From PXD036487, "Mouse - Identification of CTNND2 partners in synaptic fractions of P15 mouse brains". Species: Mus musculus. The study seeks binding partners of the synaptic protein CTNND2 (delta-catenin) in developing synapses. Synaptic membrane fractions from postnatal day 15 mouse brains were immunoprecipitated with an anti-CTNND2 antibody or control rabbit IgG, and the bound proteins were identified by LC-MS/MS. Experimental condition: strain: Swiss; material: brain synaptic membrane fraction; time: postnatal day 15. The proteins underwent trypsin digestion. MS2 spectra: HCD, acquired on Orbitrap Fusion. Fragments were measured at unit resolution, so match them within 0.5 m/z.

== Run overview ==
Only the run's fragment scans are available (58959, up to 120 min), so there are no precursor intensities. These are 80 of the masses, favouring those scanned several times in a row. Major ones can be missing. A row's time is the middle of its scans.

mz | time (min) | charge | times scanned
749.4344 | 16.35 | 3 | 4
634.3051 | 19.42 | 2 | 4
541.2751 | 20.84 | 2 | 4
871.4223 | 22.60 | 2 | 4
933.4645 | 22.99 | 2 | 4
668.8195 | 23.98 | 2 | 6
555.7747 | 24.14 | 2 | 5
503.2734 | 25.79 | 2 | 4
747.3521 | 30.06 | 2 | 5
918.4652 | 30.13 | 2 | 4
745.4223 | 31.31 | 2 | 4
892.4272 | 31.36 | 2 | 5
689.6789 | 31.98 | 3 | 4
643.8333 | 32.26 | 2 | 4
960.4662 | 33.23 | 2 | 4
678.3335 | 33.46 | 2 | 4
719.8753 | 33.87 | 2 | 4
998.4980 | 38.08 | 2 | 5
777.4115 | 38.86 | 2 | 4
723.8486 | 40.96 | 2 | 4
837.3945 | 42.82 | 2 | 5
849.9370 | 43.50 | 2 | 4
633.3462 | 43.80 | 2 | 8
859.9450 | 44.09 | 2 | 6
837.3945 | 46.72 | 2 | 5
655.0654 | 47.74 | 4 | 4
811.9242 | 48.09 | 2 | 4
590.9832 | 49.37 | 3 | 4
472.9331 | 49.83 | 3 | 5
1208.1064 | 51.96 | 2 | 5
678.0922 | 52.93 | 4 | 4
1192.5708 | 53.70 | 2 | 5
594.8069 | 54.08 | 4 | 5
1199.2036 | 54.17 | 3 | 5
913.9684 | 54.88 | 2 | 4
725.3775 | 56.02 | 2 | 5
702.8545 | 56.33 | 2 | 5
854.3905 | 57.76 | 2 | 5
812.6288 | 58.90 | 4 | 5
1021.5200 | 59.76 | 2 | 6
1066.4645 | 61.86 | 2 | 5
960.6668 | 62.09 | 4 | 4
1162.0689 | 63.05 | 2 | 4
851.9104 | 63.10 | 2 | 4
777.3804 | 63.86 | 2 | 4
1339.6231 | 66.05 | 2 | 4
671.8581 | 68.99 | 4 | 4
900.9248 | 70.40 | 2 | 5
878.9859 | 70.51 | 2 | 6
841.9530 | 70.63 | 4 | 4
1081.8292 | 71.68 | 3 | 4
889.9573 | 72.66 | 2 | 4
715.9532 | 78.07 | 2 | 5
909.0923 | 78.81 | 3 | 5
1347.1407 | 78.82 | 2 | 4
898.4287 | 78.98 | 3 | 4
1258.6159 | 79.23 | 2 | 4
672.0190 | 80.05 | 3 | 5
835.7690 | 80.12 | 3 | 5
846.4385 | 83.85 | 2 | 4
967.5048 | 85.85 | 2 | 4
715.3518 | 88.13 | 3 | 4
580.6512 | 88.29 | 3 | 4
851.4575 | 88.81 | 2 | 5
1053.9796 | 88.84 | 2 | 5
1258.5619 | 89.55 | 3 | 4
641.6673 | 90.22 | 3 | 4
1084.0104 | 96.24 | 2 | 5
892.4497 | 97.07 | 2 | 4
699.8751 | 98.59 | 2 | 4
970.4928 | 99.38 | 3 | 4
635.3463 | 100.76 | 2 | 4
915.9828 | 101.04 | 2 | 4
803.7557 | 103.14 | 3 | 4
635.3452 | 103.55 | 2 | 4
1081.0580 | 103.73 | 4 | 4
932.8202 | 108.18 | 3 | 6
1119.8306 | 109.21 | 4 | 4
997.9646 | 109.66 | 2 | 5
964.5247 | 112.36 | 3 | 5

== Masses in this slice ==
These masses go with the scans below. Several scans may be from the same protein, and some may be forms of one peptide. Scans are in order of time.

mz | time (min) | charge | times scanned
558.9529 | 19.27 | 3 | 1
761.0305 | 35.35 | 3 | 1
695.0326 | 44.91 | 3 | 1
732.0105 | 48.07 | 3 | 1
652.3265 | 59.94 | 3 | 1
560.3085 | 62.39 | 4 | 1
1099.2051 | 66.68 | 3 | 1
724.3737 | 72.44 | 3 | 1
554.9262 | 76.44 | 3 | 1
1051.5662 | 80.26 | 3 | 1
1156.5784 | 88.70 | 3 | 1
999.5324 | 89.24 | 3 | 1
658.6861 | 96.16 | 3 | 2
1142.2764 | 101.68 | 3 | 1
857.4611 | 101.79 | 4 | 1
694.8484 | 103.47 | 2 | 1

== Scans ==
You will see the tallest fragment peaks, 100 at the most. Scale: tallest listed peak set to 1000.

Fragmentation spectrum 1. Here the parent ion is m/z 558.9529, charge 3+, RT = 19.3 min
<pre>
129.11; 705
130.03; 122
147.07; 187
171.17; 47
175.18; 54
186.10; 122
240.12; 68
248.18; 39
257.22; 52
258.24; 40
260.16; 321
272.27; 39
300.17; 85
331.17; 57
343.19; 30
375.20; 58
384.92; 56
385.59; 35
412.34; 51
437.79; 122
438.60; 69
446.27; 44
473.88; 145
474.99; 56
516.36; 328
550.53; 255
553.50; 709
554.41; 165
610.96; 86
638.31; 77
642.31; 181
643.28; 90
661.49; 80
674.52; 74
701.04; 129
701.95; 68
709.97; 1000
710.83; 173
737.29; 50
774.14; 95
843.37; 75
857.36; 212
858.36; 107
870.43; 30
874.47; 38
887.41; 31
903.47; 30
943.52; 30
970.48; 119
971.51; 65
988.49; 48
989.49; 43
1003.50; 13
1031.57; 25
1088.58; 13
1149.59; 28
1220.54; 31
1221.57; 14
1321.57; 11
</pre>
Top candidate: AGKPTASDDTSKPFPR
Reliability: 99%
Protein: Tyrosine-protein kinase ABL2 (Abl2, Q4JIM5)
Peak labels:
  129.11 b2
  175.18 y1
  240.12 b3-NH3
  257.22 b3
  272.27 y2
  473.88 y13 3+
  516.36 y4
  610.96 y11 2+
  661.49 y12 2+
  701.04 y13-H2O 2+
  709.97 y13 2+
  774.14 y14 2+
  843.37 b9
  1031.57 b11
  1149.59 y10
  1220.54 y11
  1221.57 y11 13C
  1321.57 y12

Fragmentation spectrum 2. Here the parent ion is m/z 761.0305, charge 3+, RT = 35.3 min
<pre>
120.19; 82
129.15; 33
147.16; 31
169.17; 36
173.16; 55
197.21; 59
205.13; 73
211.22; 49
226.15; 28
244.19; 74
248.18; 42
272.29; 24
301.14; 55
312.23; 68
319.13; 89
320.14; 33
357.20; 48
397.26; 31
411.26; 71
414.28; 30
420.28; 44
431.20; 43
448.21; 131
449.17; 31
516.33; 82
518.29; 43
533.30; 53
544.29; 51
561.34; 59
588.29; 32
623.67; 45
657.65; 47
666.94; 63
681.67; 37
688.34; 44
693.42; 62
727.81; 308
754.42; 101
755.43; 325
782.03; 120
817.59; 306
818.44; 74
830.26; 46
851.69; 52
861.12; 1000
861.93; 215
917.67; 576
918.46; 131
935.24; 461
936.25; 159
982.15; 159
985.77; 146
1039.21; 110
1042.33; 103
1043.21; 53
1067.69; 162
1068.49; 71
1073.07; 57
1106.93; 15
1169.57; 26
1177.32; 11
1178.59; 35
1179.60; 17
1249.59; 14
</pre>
Top candidate: FGNELSADDYSHKEAVANSVK
Reliability: 99%
Protein: 1-phosphatidylinositol 4,5-bisphosphate phosphodiesterase (Plcb4, Q91UZ1)
Peak labels:
  120.19 immonium F
  129.15 y1-H2O
  147.16 y1
  205.13 b2
  301.14 b3-H2O
  319.13 b3
  431.20 b4-NH3
  448.21 b4
  449.17 b4 13C
  518.29 y5
  544.29 b5-NH3
  561.34 b5
  666.94 y12 2+
  688.34 y7
  755.43 precursor-H2O 3+
  782.03 y14 2+
  817.59 y8 or y15 2+
  861.12 y16 2+
  917.67 y17 2+
  982.15 y18 2+
  1039.21 y19 2+
  1067.69 y20 2+
  1169.57 y11

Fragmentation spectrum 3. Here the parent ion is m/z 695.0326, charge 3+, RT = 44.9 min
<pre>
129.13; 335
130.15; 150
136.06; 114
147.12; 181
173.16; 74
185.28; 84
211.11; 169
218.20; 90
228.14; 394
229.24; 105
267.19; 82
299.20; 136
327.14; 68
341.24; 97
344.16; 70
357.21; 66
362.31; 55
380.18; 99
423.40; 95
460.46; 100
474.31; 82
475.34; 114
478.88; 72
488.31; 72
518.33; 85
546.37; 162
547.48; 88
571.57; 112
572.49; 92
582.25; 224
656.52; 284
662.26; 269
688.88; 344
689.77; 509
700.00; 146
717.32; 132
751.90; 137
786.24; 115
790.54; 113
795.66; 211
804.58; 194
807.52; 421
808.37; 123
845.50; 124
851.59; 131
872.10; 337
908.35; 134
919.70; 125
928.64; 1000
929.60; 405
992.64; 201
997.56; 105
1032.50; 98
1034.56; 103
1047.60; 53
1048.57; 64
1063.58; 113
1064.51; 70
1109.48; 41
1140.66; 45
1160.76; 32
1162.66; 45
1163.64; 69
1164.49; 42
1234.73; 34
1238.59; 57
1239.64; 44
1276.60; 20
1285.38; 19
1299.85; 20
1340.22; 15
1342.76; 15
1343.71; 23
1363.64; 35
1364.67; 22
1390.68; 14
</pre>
Top candidate: VQLEHLEFLEKQNEQAK
Reliability: 99%
Protein: 1-phosphatidylinositol 4,5-bisphosphate phosphodiesterase (Plcb4, Q91UZ1)
Peak labels:
  129.13 y1-H2O
  147.12 y1
  211.11 b2-NH3
  218.20 y2
  228.14 b2
  341.24 b3
  423.40 y7 2+
  475.34 y4
  478.88 y8-H2O 2+
  546.37 b9-H2O 2+
  662.26 y16 3+
  688.88 precursor-H2O 3+
  717.32 y6
  807.52 y13 2+
  845.50 y7
  872.10 y14 2+
  919.70 y15-H2O 2+
  928.64 y15 2+
  992.64 y16 2+
  1109.48 b9
  1234.73 y10
  1238.59 b10
  1239.64 b10 13C
  1363.64 y11
  1364.67 y11 13C

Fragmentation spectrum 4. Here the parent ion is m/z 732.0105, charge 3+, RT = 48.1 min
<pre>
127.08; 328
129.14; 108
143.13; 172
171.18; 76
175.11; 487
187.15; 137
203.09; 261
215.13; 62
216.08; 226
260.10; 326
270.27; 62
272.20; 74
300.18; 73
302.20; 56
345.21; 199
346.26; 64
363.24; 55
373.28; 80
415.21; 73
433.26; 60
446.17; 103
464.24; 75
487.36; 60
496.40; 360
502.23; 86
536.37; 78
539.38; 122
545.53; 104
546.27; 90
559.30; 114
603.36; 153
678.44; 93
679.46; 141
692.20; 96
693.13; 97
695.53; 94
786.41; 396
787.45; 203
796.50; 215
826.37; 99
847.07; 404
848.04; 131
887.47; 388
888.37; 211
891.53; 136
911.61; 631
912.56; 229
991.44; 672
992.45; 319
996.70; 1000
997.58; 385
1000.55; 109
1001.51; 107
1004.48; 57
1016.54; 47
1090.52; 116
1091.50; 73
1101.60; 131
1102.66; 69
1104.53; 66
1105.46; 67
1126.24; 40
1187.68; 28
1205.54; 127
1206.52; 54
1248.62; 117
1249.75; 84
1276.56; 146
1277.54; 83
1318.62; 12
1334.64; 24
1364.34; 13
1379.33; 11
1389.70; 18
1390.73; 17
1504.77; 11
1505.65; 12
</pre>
Top candidate: AMGIETSDIADVPSDTSKNDK
Reliability: 99%
Protein: 1-phosphatidylinositol 4,5-bisphosphate phosphodiesterase (Plcb4, Q91UZ1)
Peak labels:
  129.14 y1-H2O
  175.11 a2
  187.15 b4 2+
  203.09 b2
  260.10 b3
  302.20 b6 2+
  345.21 a4
  373.28 b4
  464.24 y13 3+
  496.40 y9 2+
  502.23 b5
  546.27 y10 2+
  603.36 b6 or y11 2+
  695.53 y13 2+
  796.50 y15 2+
  847.07 y16 2+
  911.61 y17 2+
  991.44 y9
  992.45 y9 13C
  996.70 y19 2+
  1090.52 y10
  1091.50 y10 13C
  1104.53 b11
  1205.54 y11
  1206.52 y11 13C
  1276.56 y12
  1277.54 y12 13C
  1389.70 y13
  1390.73 y13 13C
  1504.77 y14
  1505.65 y14 13C

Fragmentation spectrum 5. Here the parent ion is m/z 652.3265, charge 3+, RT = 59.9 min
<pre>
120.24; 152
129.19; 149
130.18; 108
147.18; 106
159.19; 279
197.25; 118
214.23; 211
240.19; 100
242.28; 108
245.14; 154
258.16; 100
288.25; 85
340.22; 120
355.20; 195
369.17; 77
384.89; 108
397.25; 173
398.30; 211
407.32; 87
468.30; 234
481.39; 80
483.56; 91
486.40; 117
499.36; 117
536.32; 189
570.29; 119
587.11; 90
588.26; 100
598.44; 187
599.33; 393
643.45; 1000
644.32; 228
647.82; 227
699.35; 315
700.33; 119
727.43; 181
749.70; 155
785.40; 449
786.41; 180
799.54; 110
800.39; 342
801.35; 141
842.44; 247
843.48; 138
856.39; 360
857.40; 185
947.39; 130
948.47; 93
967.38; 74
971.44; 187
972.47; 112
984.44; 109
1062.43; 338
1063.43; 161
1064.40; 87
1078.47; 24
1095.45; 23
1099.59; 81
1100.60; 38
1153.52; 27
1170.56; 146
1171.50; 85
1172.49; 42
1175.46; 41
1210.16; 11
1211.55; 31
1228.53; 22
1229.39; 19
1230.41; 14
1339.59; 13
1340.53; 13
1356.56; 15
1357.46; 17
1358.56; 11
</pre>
Top candidate: KGLVTVEDEQAWMASYK
Reliability: 99%
Protein: 1-phosphatidylinositol 4,5-bisphosphate phosphodiesterase (Plcb4, Q91UZ1)
Peak labels:
  129.19 y1-H2O
  147.18 y1
  159.19 immonium W
  397.25 y3
  398.30 b4
  468.30 y4
  481.39 b5-H2O
  486.40 b9 2+
  499.36 b5
  598.44 b6
  599.33 y5
  727.43 b7
  785.40 y6
  786.41 y6 13C
  842.44 b8
  843.48 b8 13C
  856.39 y7
  857.40 y7 13C
  967.38 y8-NH3
  971.44 b9
  972.47 b9 13C
  984.44 y8
  1095.45 y9-H2O
  1099.59 b10
  1100.60 b10 13C
  1153.52 b11-NH3
  1170.56 b11
  1171.50 b11 13C
  1211.55 y10-NH3
  1228.53 y10
  1229.39 y10 13C

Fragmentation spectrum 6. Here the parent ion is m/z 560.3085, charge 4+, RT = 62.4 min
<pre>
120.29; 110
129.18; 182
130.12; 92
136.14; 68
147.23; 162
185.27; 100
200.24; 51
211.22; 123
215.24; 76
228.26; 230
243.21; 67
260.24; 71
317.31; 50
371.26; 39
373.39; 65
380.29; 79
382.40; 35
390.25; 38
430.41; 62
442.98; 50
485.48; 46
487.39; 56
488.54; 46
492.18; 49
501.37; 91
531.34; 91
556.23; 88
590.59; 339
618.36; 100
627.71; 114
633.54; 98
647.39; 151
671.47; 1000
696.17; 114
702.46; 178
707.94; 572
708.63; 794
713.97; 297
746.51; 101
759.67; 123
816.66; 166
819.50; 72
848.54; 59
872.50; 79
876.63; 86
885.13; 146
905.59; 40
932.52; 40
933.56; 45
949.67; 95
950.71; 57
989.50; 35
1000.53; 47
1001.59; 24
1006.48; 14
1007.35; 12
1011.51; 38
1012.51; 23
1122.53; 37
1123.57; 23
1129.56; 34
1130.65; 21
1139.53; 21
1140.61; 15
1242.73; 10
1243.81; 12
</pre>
Top candidate: VQLEHLEFLEKQNEQLLK
Reliability: 99%
Protein: a variant or close relative of 1-phosphatidylinositol 4,5-bisphosphate phosphodiesterase (Plcb4, Q91UZ1)
Peak labels:
  120.29 immonium F
  129.18 y1-H2O
  147.23 y1
  200.24 a2
  211.22 b2-NH3
  228.26 b2
  243.21 y2-NH3
  260.24 y2
  373.39 y3
  501.37 y4
  556.23 precursor-H2O 4+
  590.59 y14 3+
  633.54 y15 3+
  671.47 y16 3+
  702.46 b6-H2O
  707.94 y17-H2O 3+
  713.97 y17 3+
  816.66 y13 2+
  872.50 y7
  885.13 y14 2+
  933.56 b15 2+
  949.67 y15 2+
  1000.53 y8
  1001.59 y8 13C
  1129.56 y9
  1130.65 y9 13C
  1242.73 y10

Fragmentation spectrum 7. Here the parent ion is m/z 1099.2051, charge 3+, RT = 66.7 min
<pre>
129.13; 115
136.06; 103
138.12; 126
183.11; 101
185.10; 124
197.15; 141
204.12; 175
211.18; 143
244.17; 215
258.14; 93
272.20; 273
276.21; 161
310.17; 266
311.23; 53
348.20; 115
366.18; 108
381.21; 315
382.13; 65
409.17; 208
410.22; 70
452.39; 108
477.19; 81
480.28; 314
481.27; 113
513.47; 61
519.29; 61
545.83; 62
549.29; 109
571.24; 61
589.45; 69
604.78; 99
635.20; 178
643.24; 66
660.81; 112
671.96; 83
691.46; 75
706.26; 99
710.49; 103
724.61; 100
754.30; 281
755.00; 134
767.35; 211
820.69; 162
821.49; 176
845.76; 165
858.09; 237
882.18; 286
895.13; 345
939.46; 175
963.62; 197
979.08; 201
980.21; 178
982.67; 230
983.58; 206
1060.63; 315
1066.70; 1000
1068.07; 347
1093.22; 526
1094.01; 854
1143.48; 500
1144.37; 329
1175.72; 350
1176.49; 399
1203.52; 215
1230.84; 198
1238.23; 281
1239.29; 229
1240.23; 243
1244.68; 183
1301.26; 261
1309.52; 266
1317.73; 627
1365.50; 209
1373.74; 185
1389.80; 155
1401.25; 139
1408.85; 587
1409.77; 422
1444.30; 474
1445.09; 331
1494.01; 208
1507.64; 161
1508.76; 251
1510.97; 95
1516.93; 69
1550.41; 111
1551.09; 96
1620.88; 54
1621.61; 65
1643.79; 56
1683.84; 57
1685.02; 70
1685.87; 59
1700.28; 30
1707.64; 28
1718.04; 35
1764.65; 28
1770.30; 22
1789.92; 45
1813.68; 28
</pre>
Top candidate: VPLVAPEDLRDDVIANAPTTHTEEYSGEEK
Reliability: 99%
Protein: Protein arginine N-methyltransferase 5 (Prmt5, Q8CIG8)
Peak labels:
  129.13 y1-H2O
  136.06 immonium Y
  197.15 b2
  258.14 y2-H2O
  276.21 y2
  310.17 b3
  409.17 b4
  410.22 b4 13C
  452.39 a5
  480.28 b5
  481.27 b5 13C
  545.83 b10 2+
  549.29 y5
  604.78 y10 2+
  660.81 b12 2+
  706.26 b7
  710.49 b13 2+
  754.30 y13 2+
  821.49 b8
  882.18 y16 2+
  895.13 b17 2+
  1093.22 precursor-H2O 3+
  1238.23 y22 2+
  1309.52 y11
  1408.85 y25 2+
  1444.30 y26 2+
  1494.01 y27 2+
  1507.64 y13
  1510.97 b28 2+
  1550.41 y28 2+
  1718.04 b16

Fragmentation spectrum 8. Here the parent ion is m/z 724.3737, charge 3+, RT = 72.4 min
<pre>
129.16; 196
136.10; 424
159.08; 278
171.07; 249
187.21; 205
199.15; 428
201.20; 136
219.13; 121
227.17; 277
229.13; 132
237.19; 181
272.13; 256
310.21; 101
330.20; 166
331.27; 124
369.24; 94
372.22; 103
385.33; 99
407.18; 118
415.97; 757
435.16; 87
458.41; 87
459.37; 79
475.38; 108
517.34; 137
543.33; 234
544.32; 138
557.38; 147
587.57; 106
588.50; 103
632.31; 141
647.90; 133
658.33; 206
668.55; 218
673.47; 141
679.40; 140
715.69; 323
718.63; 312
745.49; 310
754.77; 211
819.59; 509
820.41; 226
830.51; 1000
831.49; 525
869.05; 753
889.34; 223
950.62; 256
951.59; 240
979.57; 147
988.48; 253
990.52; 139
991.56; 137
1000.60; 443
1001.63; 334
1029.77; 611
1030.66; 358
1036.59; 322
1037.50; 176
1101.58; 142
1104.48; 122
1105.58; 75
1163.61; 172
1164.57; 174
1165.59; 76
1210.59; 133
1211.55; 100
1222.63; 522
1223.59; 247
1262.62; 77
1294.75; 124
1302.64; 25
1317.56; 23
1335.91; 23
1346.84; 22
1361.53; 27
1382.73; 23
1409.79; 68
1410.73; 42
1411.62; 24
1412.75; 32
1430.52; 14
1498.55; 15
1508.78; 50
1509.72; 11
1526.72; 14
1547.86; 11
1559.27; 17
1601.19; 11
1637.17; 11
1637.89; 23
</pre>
Top candidate: IGTYVEVDMYGLPTDTIRK
Reliability: 99%
Protein: 1-phosphatidylinositol 4,5-bisphosphate phosphodiesterase (Plcb4, Q91UZ1)
Peak labels:
  129.16 y1-H2O
  136.10 immonium Y
  171.07 b2
  272.13 b3
  407.18 a4
  415.97 y7 2+
  435.16 b4
  517.34 y4
  632.31 y5
  647.90 y11 2+
  718.63 precursor-H2O 3+
  754.77 y13 2+
  819.59 y14 2+
  830.51 y7
  831.49 y7 13C
  869.05 y15 2+
  950.62 y16 2+
  1000.60 y9
  1001.63 y9 13C
  1029.77 y18 2+
  1163.61 y10
  1294.75 y11
  1409.79 y12
  1410.73 y12 13C
  1508.78 y13
  1509.72 y13 13C
  1637.89 y14

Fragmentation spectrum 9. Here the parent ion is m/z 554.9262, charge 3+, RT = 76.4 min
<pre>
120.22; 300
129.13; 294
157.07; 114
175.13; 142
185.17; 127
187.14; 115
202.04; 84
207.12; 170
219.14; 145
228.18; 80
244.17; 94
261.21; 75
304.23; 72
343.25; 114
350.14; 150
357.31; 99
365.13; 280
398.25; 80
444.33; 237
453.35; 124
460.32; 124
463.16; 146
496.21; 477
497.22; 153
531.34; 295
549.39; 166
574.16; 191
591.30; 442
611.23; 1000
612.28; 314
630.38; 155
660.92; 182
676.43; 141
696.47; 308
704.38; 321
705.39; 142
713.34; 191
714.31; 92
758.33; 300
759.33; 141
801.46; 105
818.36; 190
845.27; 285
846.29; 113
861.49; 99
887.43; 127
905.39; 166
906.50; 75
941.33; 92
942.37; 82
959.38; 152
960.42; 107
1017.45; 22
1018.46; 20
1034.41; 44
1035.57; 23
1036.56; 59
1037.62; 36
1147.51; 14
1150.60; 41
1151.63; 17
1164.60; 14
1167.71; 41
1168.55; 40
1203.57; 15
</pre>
Top candidate: KISDFLNSFDMSCR
Reliability: 99%
Protein: Protein BRICK1 (Brk1, Q91VR8)
Peak labels:
  157.07 y1-H2O
  175.13 y1
  261.21 y2-NH3
  365.13 y3
  444.33 b4 or b8-H2O 2+
  453.35 b8 2+
  496.21 y4
  497.22 y4 13C
  591.30 b5
  611.23 y5
  612.28 y5 13C
  676.43 a6
  704.38 b6
  705.39 b6 13C
  758.33 y6
  759.33 y6 13C
  818.36 b7
  845.27 y7
  846.29 y7 13C
  887.43 b8-H2O
  905.39 b8
  906.50 b8 13C
  941.33 y8-H2O
  959.38 y8
  960.42 y8 13C
  1150.60 b10-NH3
  1151.63 b10-NH3 13C
  1167.71 b10

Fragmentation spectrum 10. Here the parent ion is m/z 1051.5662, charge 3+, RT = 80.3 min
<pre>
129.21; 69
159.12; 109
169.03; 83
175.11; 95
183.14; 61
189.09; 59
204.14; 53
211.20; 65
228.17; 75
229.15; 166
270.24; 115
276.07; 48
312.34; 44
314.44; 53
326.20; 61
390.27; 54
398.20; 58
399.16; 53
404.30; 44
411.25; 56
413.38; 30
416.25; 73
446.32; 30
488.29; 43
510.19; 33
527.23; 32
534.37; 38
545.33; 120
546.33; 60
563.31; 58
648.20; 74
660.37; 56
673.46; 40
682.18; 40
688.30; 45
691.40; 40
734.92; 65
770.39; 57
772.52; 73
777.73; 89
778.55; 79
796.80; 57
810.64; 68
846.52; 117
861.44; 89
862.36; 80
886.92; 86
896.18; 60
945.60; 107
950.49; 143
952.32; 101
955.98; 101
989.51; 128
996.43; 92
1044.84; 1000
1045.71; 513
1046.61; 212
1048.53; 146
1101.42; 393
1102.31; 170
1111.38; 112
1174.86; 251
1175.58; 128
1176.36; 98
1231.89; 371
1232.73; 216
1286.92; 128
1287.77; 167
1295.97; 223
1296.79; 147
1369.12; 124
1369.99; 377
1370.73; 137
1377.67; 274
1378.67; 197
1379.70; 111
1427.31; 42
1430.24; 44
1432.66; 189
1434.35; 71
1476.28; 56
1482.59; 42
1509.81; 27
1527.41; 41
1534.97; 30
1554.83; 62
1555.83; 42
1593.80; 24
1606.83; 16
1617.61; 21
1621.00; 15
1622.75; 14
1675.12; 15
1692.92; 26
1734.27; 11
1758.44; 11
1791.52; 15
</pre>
Top candidate: TSVQFQNFLPTVVHPGDLQTQLAVQTKR
Reliability: 99%
Protein: AP-2 complex subunit alpha-1 (Ap2a1, P17426)
Peak labels:
  175.11 y1
  189.09 b2
  270.24 b3-H2O
  398.20 b4-H2O
  404.30 y3
  416.25 b4
  545.33 b5-H2O
  563.31 b5
  673.46 b6-H2O
  691.40 b6
  846.52 y15 2+
  886.92 y16-H2O 2+
  896.18 y16 2+
  945.60 y17 2+
  952.32 b8
  955.98 y25 3+
  996.43 y18 2+
  1044.84 y19 2+ or y9
  1048.53 b9-NH3
  1101.42 y20 2+
  1174.86 y21 2+
  1231.89 y22 2+
  1286.92 y23-H2O 2+
  1295.97 y23 2+
  1369.12 y24 2+
  1554.83 y14
  1555.83 y14 13C

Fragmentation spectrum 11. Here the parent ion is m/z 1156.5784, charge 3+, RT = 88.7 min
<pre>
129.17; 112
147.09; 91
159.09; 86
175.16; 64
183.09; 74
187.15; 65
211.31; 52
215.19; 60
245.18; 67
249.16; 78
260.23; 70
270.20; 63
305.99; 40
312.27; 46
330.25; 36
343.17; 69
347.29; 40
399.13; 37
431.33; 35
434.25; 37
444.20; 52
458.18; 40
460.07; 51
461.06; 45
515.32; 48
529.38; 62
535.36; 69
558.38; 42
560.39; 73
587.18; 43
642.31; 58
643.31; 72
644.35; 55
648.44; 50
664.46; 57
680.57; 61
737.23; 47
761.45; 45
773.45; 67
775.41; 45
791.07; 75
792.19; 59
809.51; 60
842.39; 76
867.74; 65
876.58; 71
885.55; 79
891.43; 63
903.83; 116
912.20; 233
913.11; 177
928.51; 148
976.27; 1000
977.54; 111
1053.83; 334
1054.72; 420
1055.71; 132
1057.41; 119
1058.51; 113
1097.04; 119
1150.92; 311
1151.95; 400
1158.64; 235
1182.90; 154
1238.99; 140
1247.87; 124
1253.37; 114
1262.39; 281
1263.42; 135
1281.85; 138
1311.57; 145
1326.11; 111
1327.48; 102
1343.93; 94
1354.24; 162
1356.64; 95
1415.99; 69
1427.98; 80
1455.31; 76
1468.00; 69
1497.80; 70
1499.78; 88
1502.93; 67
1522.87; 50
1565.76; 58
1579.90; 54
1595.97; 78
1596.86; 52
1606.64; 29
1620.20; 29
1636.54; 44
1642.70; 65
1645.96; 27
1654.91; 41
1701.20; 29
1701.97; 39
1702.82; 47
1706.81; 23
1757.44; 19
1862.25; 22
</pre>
Top candidate: (+42.01)-AGQEDPVQREIHQDWANREYIEIITSSIK
Reliability: 90%
Protein: Protein BRICK1 (Brk1, Q91VR8)
Peak labels:
  129.17 y1-H2O
  147.09 y1
  159.09 immonium W
  260.23 y2
  330.25 y3-NH3
  347.29 y3
  434.25 y4
  535.36 y5
  648.44 y6
  761.45 y7
  912.20 y15 2+
  976.27 y24 3+
  1057.41 y26 3+
  1150.92 precursor-H2O 3+
  1151.95 b19 2+
  1158.64 y19 2+
  1354.24 b22 2+
  1356.64 y22-H2O 2+ or y22-NH3 2+
  1565.76 y13

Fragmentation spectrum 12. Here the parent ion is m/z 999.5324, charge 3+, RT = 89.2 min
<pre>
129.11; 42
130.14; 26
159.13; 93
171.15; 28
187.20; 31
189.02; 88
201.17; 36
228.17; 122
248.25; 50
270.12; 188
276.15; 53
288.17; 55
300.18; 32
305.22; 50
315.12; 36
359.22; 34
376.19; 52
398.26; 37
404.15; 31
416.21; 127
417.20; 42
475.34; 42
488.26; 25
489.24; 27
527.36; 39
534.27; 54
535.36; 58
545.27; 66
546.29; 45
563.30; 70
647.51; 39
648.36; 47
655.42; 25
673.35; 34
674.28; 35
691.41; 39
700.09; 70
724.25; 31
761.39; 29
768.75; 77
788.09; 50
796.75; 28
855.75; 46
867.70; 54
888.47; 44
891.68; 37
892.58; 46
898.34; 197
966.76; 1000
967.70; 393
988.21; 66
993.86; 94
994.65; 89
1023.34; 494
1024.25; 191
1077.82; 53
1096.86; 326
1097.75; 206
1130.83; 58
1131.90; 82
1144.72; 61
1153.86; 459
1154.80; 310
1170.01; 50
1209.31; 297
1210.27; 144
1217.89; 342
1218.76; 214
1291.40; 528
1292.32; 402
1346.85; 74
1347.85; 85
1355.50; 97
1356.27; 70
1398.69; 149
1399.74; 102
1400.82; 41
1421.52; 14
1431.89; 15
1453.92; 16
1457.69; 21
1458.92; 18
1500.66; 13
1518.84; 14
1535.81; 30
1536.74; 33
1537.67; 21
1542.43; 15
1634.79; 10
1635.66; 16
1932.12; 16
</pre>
Against scan 10, the neutral mass is about 156.10 Da lighter. The peaks in common include scan 10's b2, b4 and b5. Shifted by that mass, divided by the ion's charge: that scan's y3 to 248.25 (y2 here), y14 to 1398.69 (y13 here), y20 2+ to 1023.34 (y19 2+ here), y21 2+ to 1096.86 (y20 2+ here), y22 2+ to 1153.86 (y21 2+ here).
Top candidate: TSVQFQNFLPTVVHPGDLQTQLAVQTK
Reliability: 99%
Protein: AP-2 complex subunit alpha-1 (Ap2a1, P17426)
Peak labels:
  129.11 y1-H2O
  171.15 b2-H2O
  189.02 b2
  248.25 y2
  270.12 b3-H2O
  288.17 b3
  359.22 y3-NH3
  376.19 y3
  398.26 b4-H2O
  416.21 b4
  417.20 b4 13C
  475.34 y4
  545.27 b5-H2O
  563.30 b5
  673.35 b6-H2O
  674.28 b6-NH3
  700.09 y13 2+
  888.47 y8
  966.76 y18 2+
  993.86 precursor-H2O 3+
  1023.34 y19 2+
  1096.86 y20 2+
  1153.86 y21 2+
  1217.89 y22 2+
  1291.40 y23 2+
  1355.50 y24 2+
  1398.69 y13
  1399.74 y13 13C
  1535.81 y14
  1536.74 y14 13C
  1634.79 y15
  1932.12 y18

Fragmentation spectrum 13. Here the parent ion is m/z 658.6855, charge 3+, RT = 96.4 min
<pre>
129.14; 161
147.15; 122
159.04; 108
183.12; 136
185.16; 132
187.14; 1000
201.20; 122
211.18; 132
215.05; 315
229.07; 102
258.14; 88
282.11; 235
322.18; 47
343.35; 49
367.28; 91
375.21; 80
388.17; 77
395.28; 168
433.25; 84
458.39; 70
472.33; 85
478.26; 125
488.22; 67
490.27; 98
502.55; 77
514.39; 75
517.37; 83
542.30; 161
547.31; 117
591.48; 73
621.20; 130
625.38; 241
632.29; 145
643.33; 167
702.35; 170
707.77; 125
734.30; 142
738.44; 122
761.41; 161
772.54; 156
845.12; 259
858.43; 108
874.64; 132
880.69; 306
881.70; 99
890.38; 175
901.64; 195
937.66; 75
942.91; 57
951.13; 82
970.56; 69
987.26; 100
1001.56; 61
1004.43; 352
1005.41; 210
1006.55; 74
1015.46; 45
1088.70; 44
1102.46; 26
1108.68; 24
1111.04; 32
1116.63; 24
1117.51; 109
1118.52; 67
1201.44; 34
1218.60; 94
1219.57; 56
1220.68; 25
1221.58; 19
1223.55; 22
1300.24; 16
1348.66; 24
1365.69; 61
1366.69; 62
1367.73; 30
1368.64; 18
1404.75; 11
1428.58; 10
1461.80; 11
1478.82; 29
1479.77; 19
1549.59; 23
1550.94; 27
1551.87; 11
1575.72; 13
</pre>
Top candidate: TIPLALFTINEEDELQK
Reliability: 99%
Protein: Microtubule-associated protein 7 (Map7, A0A1L1SUN4)
Peak labels:
  147.15 y1
  187.14 a2
  215.05 b2
  258.14 y2-NH3
  388.17 y3
  478.26 b5-H2O
  517.37 y4
  591.48 b6-H2O
  632.29 y5
  738.44 b7-H2O
  761.41 y6
  880.69 y15 2+
  890.38 y7
  970.56 b9
  1004.43 y8
  1005.41 y8 13C
  1117.51 y9
  1118.52 y9 13C
  1201.44 y10-NH3
  1218.60 y10
  1219.57 y10 13C
  1348.66 y11-NH3
  1365.69 y11
  1366.69 y11 13C
  1478.82 y12
  1479.77 y12 13C

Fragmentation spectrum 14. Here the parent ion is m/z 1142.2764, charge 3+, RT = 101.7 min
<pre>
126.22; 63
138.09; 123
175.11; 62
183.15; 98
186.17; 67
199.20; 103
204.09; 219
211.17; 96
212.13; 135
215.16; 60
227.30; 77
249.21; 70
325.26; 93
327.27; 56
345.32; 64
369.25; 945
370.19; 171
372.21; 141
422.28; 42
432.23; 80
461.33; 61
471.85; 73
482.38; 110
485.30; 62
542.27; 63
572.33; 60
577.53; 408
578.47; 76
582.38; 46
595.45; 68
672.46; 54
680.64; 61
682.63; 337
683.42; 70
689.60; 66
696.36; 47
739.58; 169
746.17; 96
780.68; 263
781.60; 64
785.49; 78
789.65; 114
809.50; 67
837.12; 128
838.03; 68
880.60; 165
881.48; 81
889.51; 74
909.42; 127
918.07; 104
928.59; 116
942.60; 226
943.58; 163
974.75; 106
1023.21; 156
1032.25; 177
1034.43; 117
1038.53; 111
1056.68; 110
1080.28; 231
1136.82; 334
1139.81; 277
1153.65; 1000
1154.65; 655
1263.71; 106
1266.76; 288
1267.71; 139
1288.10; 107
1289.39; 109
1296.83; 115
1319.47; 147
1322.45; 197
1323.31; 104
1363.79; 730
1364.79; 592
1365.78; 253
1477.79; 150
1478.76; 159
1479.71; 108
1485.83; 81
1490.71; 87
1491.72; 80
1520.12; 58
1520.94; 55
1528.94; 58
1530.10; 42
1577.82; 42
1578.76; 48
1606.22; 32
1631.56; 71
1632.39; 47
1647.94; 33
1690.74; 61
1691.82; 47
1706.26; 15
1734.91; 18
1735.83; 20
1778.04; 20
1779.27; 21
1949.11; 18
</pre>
Top candidate: LLEGEETRFSTGGLSISGLNPLPNPSYLLPPR
Reliability: 99%
Protein: Alpha-internexin (Ina, P46660)
Peak labels:
  175.11 y1
  199.20 a2
  227.30 b2
  369.25 y3
  370.19 y3 13C
  471.85 y8 2+
  482.38 y4
  542.27 b5
  577.53 y10 2+
  595.45 y5
  682.63 y12 2+
  739.58 y13 2+
  746.17 b14 2+
  789.65 b15 2+
  837.12 b16-H2O 2+
  880.60 b17-H2O 2+
  889.51 b17 2+
  909.42 b18-NH3 2+ or b18-H2O 2+
  918.07 b18 2+
  928.59 b8
  942.60 y8
  943.58 y8 13C
  974.75 b19 2+
  1038.53 y9-H2O
  1056.68 y9
  1080.28 b21 2+
  1136.82 b22 2+
  1153.65 y10
  1154.65 y10 13C
  1263.71 b11
  1266.76 y11
  1267.71 y11 13C
  1363.79 y12
  1364.79 y12 13C
  1477.79 y13
  1478.76 y13 13C
  1490.71 b14
  1491.72 b14 13C
  1528.94 b29 2+
  1577.82 b15
  1578.76 b15 13C
  1647.94 y15
  1690.74 b16
  1691.82 b16 13C
  1734.91 y16
  1735.83 y16 13C
  1778.04 b17

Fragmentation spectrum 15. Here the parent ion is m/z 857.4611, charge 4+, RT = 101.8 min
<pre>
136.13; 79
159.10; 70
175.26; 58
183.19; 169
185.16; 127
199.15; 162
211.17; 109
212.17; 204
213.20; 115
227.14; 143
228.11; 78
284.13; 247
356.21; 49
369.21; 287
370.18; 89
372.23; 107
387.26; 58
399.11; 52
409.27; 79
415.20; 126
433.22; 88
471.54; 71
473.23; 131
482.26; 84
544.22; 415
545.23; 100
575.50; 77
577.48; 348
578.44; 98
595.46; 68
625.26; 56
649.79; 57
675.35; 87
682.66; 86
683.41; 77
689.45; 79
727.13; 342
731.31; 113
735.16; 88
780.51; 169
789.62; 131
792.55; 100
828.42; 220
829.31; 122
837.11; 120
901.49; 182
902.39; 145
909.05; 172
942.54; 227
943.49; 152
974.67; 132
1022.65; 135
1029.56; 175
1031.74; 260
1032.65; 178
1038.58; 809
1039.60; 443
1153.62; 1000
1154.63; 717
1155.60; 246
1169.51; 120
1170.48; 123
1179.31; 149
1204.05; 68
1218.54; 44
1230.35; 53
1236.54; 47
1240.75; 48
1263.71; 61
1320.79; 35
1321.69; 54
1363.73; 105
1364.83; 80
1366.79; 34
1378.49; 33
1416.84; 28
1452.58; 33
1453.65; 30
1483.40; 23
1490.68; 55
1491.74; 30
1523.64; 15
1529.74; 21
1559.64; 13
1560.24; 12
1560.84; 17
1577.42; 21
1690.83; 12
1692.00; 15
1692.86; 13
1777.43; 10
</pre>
Top candidate: LLEGEETRFSTGGLSISGLNPLPNPSYLLPPR picked at isotope +2
Reliability: 98%
Protein: Alpha-internexin (Ina, P46660)
Peak labels:
  136.13 immonium Y
  175.26 y1
  185.16 y3 2+
  199.15 a2
  227.14 b2
  356.21 b3
  369.21 y3
  370.18 y3 13C
  482.26 y4
  577.48 y10 2+ or y5-H2O
  595.46 y5
  682.66 y12 2+
  689.45 b13 2+
  789.62 b15 2+
  828.42 y7-NH3
  829.31 y7-NH3 13C
  837.11 b16-H2O 2+
  909.05 b18-H2O 2+
  942.54 y8
  943.49 y8 13C
  974.67 b19 2+
  1022.65 b20-H2O 2+
  1031.74 b20 2+
  1038.58 y9-H2O
  1039.60 y9-H2O 13C
  1153.62 y10
  1154.63 y10 13C
  1263.71 b11
  1320.79 b12
  1363.73 y12
  1364.83 y12 13C
  1490.68 b14
  1491.74 b14 13C
  1577.42 b30 2+
  1690.83 b16
  1692.00 b16 13C

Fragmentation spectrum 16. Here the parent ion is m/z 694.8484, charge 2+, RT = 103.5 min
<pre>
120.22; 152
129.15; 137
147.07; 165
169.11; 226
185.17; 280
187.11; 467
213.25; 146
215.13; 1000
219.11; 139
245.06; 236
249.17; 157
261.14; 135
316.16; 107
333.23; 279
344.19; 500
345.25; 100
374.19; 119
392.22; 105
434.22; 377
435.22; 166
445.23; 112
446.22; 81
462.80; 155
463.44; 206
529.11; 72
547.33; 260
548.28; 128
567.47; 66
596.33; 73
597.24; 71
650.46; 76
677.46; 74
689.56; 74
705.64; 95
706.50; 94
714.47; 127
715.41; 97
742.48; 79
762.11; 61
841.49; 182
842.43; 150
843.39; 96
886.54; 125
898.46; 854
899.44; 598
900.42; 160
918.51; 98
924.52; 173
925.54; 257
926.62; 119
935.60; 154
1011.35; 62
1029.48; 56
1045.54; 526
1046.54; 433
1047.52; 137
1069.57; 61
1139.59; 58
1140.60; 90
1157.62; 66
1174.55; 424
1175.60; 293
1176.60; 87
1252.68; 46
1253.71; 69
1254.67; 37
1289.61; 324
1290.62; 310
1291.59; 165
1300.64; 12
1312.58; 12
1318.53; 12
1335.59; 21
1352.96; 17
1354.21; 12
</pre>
Top candidate: VDEFGFFLTWK
Reliability: 99%
Protein: 1-phosphatidylinositol 4,5-bisphosphate phosphodiesterase (Plcb4, Q91UZ1)
Peak labels:
  120.22 immonium F
  129.15 y1-H2O
  147.07 y1
  187.11 a2
  215.13 b2
  316.16 a3 or y2-NH3
  333.23 y2
  344.19 b3
  434.22 y3
  547.33 y4
  548.28 b5
  841.49 y6
  898.46 y7
  899.44 y7 13C
  1045.54 y8
  1046.54 y8 13C
  1157.62 y9-NH3
  1174.55 y9
  1175.60 y9 13C
  1289.61 y10
  1290.62 y10 13C

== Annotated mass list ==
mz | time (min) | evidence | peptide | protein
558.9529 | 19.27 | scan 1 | AGKPTASDDTSKPFPR | Abl2
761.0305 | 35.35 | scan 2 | FGNELSADDYSHKEAVANSVK | Plcb4
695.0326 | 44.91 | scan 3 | VQLEHLEFLEKQNEQAK | Plcb4
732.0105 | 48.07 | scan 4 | AMGIETSDIADVPSDTSKNDK | Plcb4
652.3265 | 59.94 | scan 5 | KGLVTVEDEQAWMASYK | Plcb4
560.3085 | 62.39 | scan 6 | VQLEHLEFLEKQNEQLLK | a variant or close relative of Plcb4
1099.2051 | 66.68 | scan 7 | VPLVAPEDLRDDVIANAPTTHTEEYSGEEK | Prmt5
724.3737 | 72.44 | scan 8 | IGTYVEVDMYGLPTDTIRK | Plcb4
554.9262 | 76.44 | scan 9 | KISDFLNSFDMSCR | Brk1
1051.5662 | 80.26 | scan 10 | TSVQFQNFLPTVVHPGDLQTQLAVQTKR | Ap2a1
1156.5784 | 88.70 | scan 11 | (+42.01)-AGQEDPVQREIHQDWANREYIEIITSSIK | Brk1
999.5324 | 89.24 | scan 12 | TSVQFQNFLPTVVHPGDLQTQLAVQTK | Ap2a1
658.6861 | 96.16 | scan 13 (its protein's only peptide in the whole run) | TIPLALFTINEEDELQK | Map7 (rests on one peptide)
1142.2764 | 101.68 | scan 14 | LLEGEETRFSTGGLSISGLNPLPNPSYLLPPR | Ina
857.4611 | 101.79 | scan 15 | LLEGEETRFSTGGLSISGLNPLPNPSYLLPPR picked at isotope +2 | Ina
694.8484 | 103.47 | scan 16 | VDEFGFFLTWK | Plcb4

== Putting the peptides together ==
- Scans 2, 3, 4, 5, 6, 8 and 16: 7 peptides of 1-phosphatidylinositol 4,5-bisphosphate phosphodiesterase (Plcb4, Q91UZ1) or of its close relatives.
- Scans 9 and 11: 2 peptides of Protein BRICK1 (Brk1, Q91VR8). These scans cover residues 2-44 of its 75 residues.
- Scans 10 and 12: 2 peptides of AP-2 complex subunit alpha-1 (Ap2a1, P17426). These scans cover residues 784-811 of its 977 residues.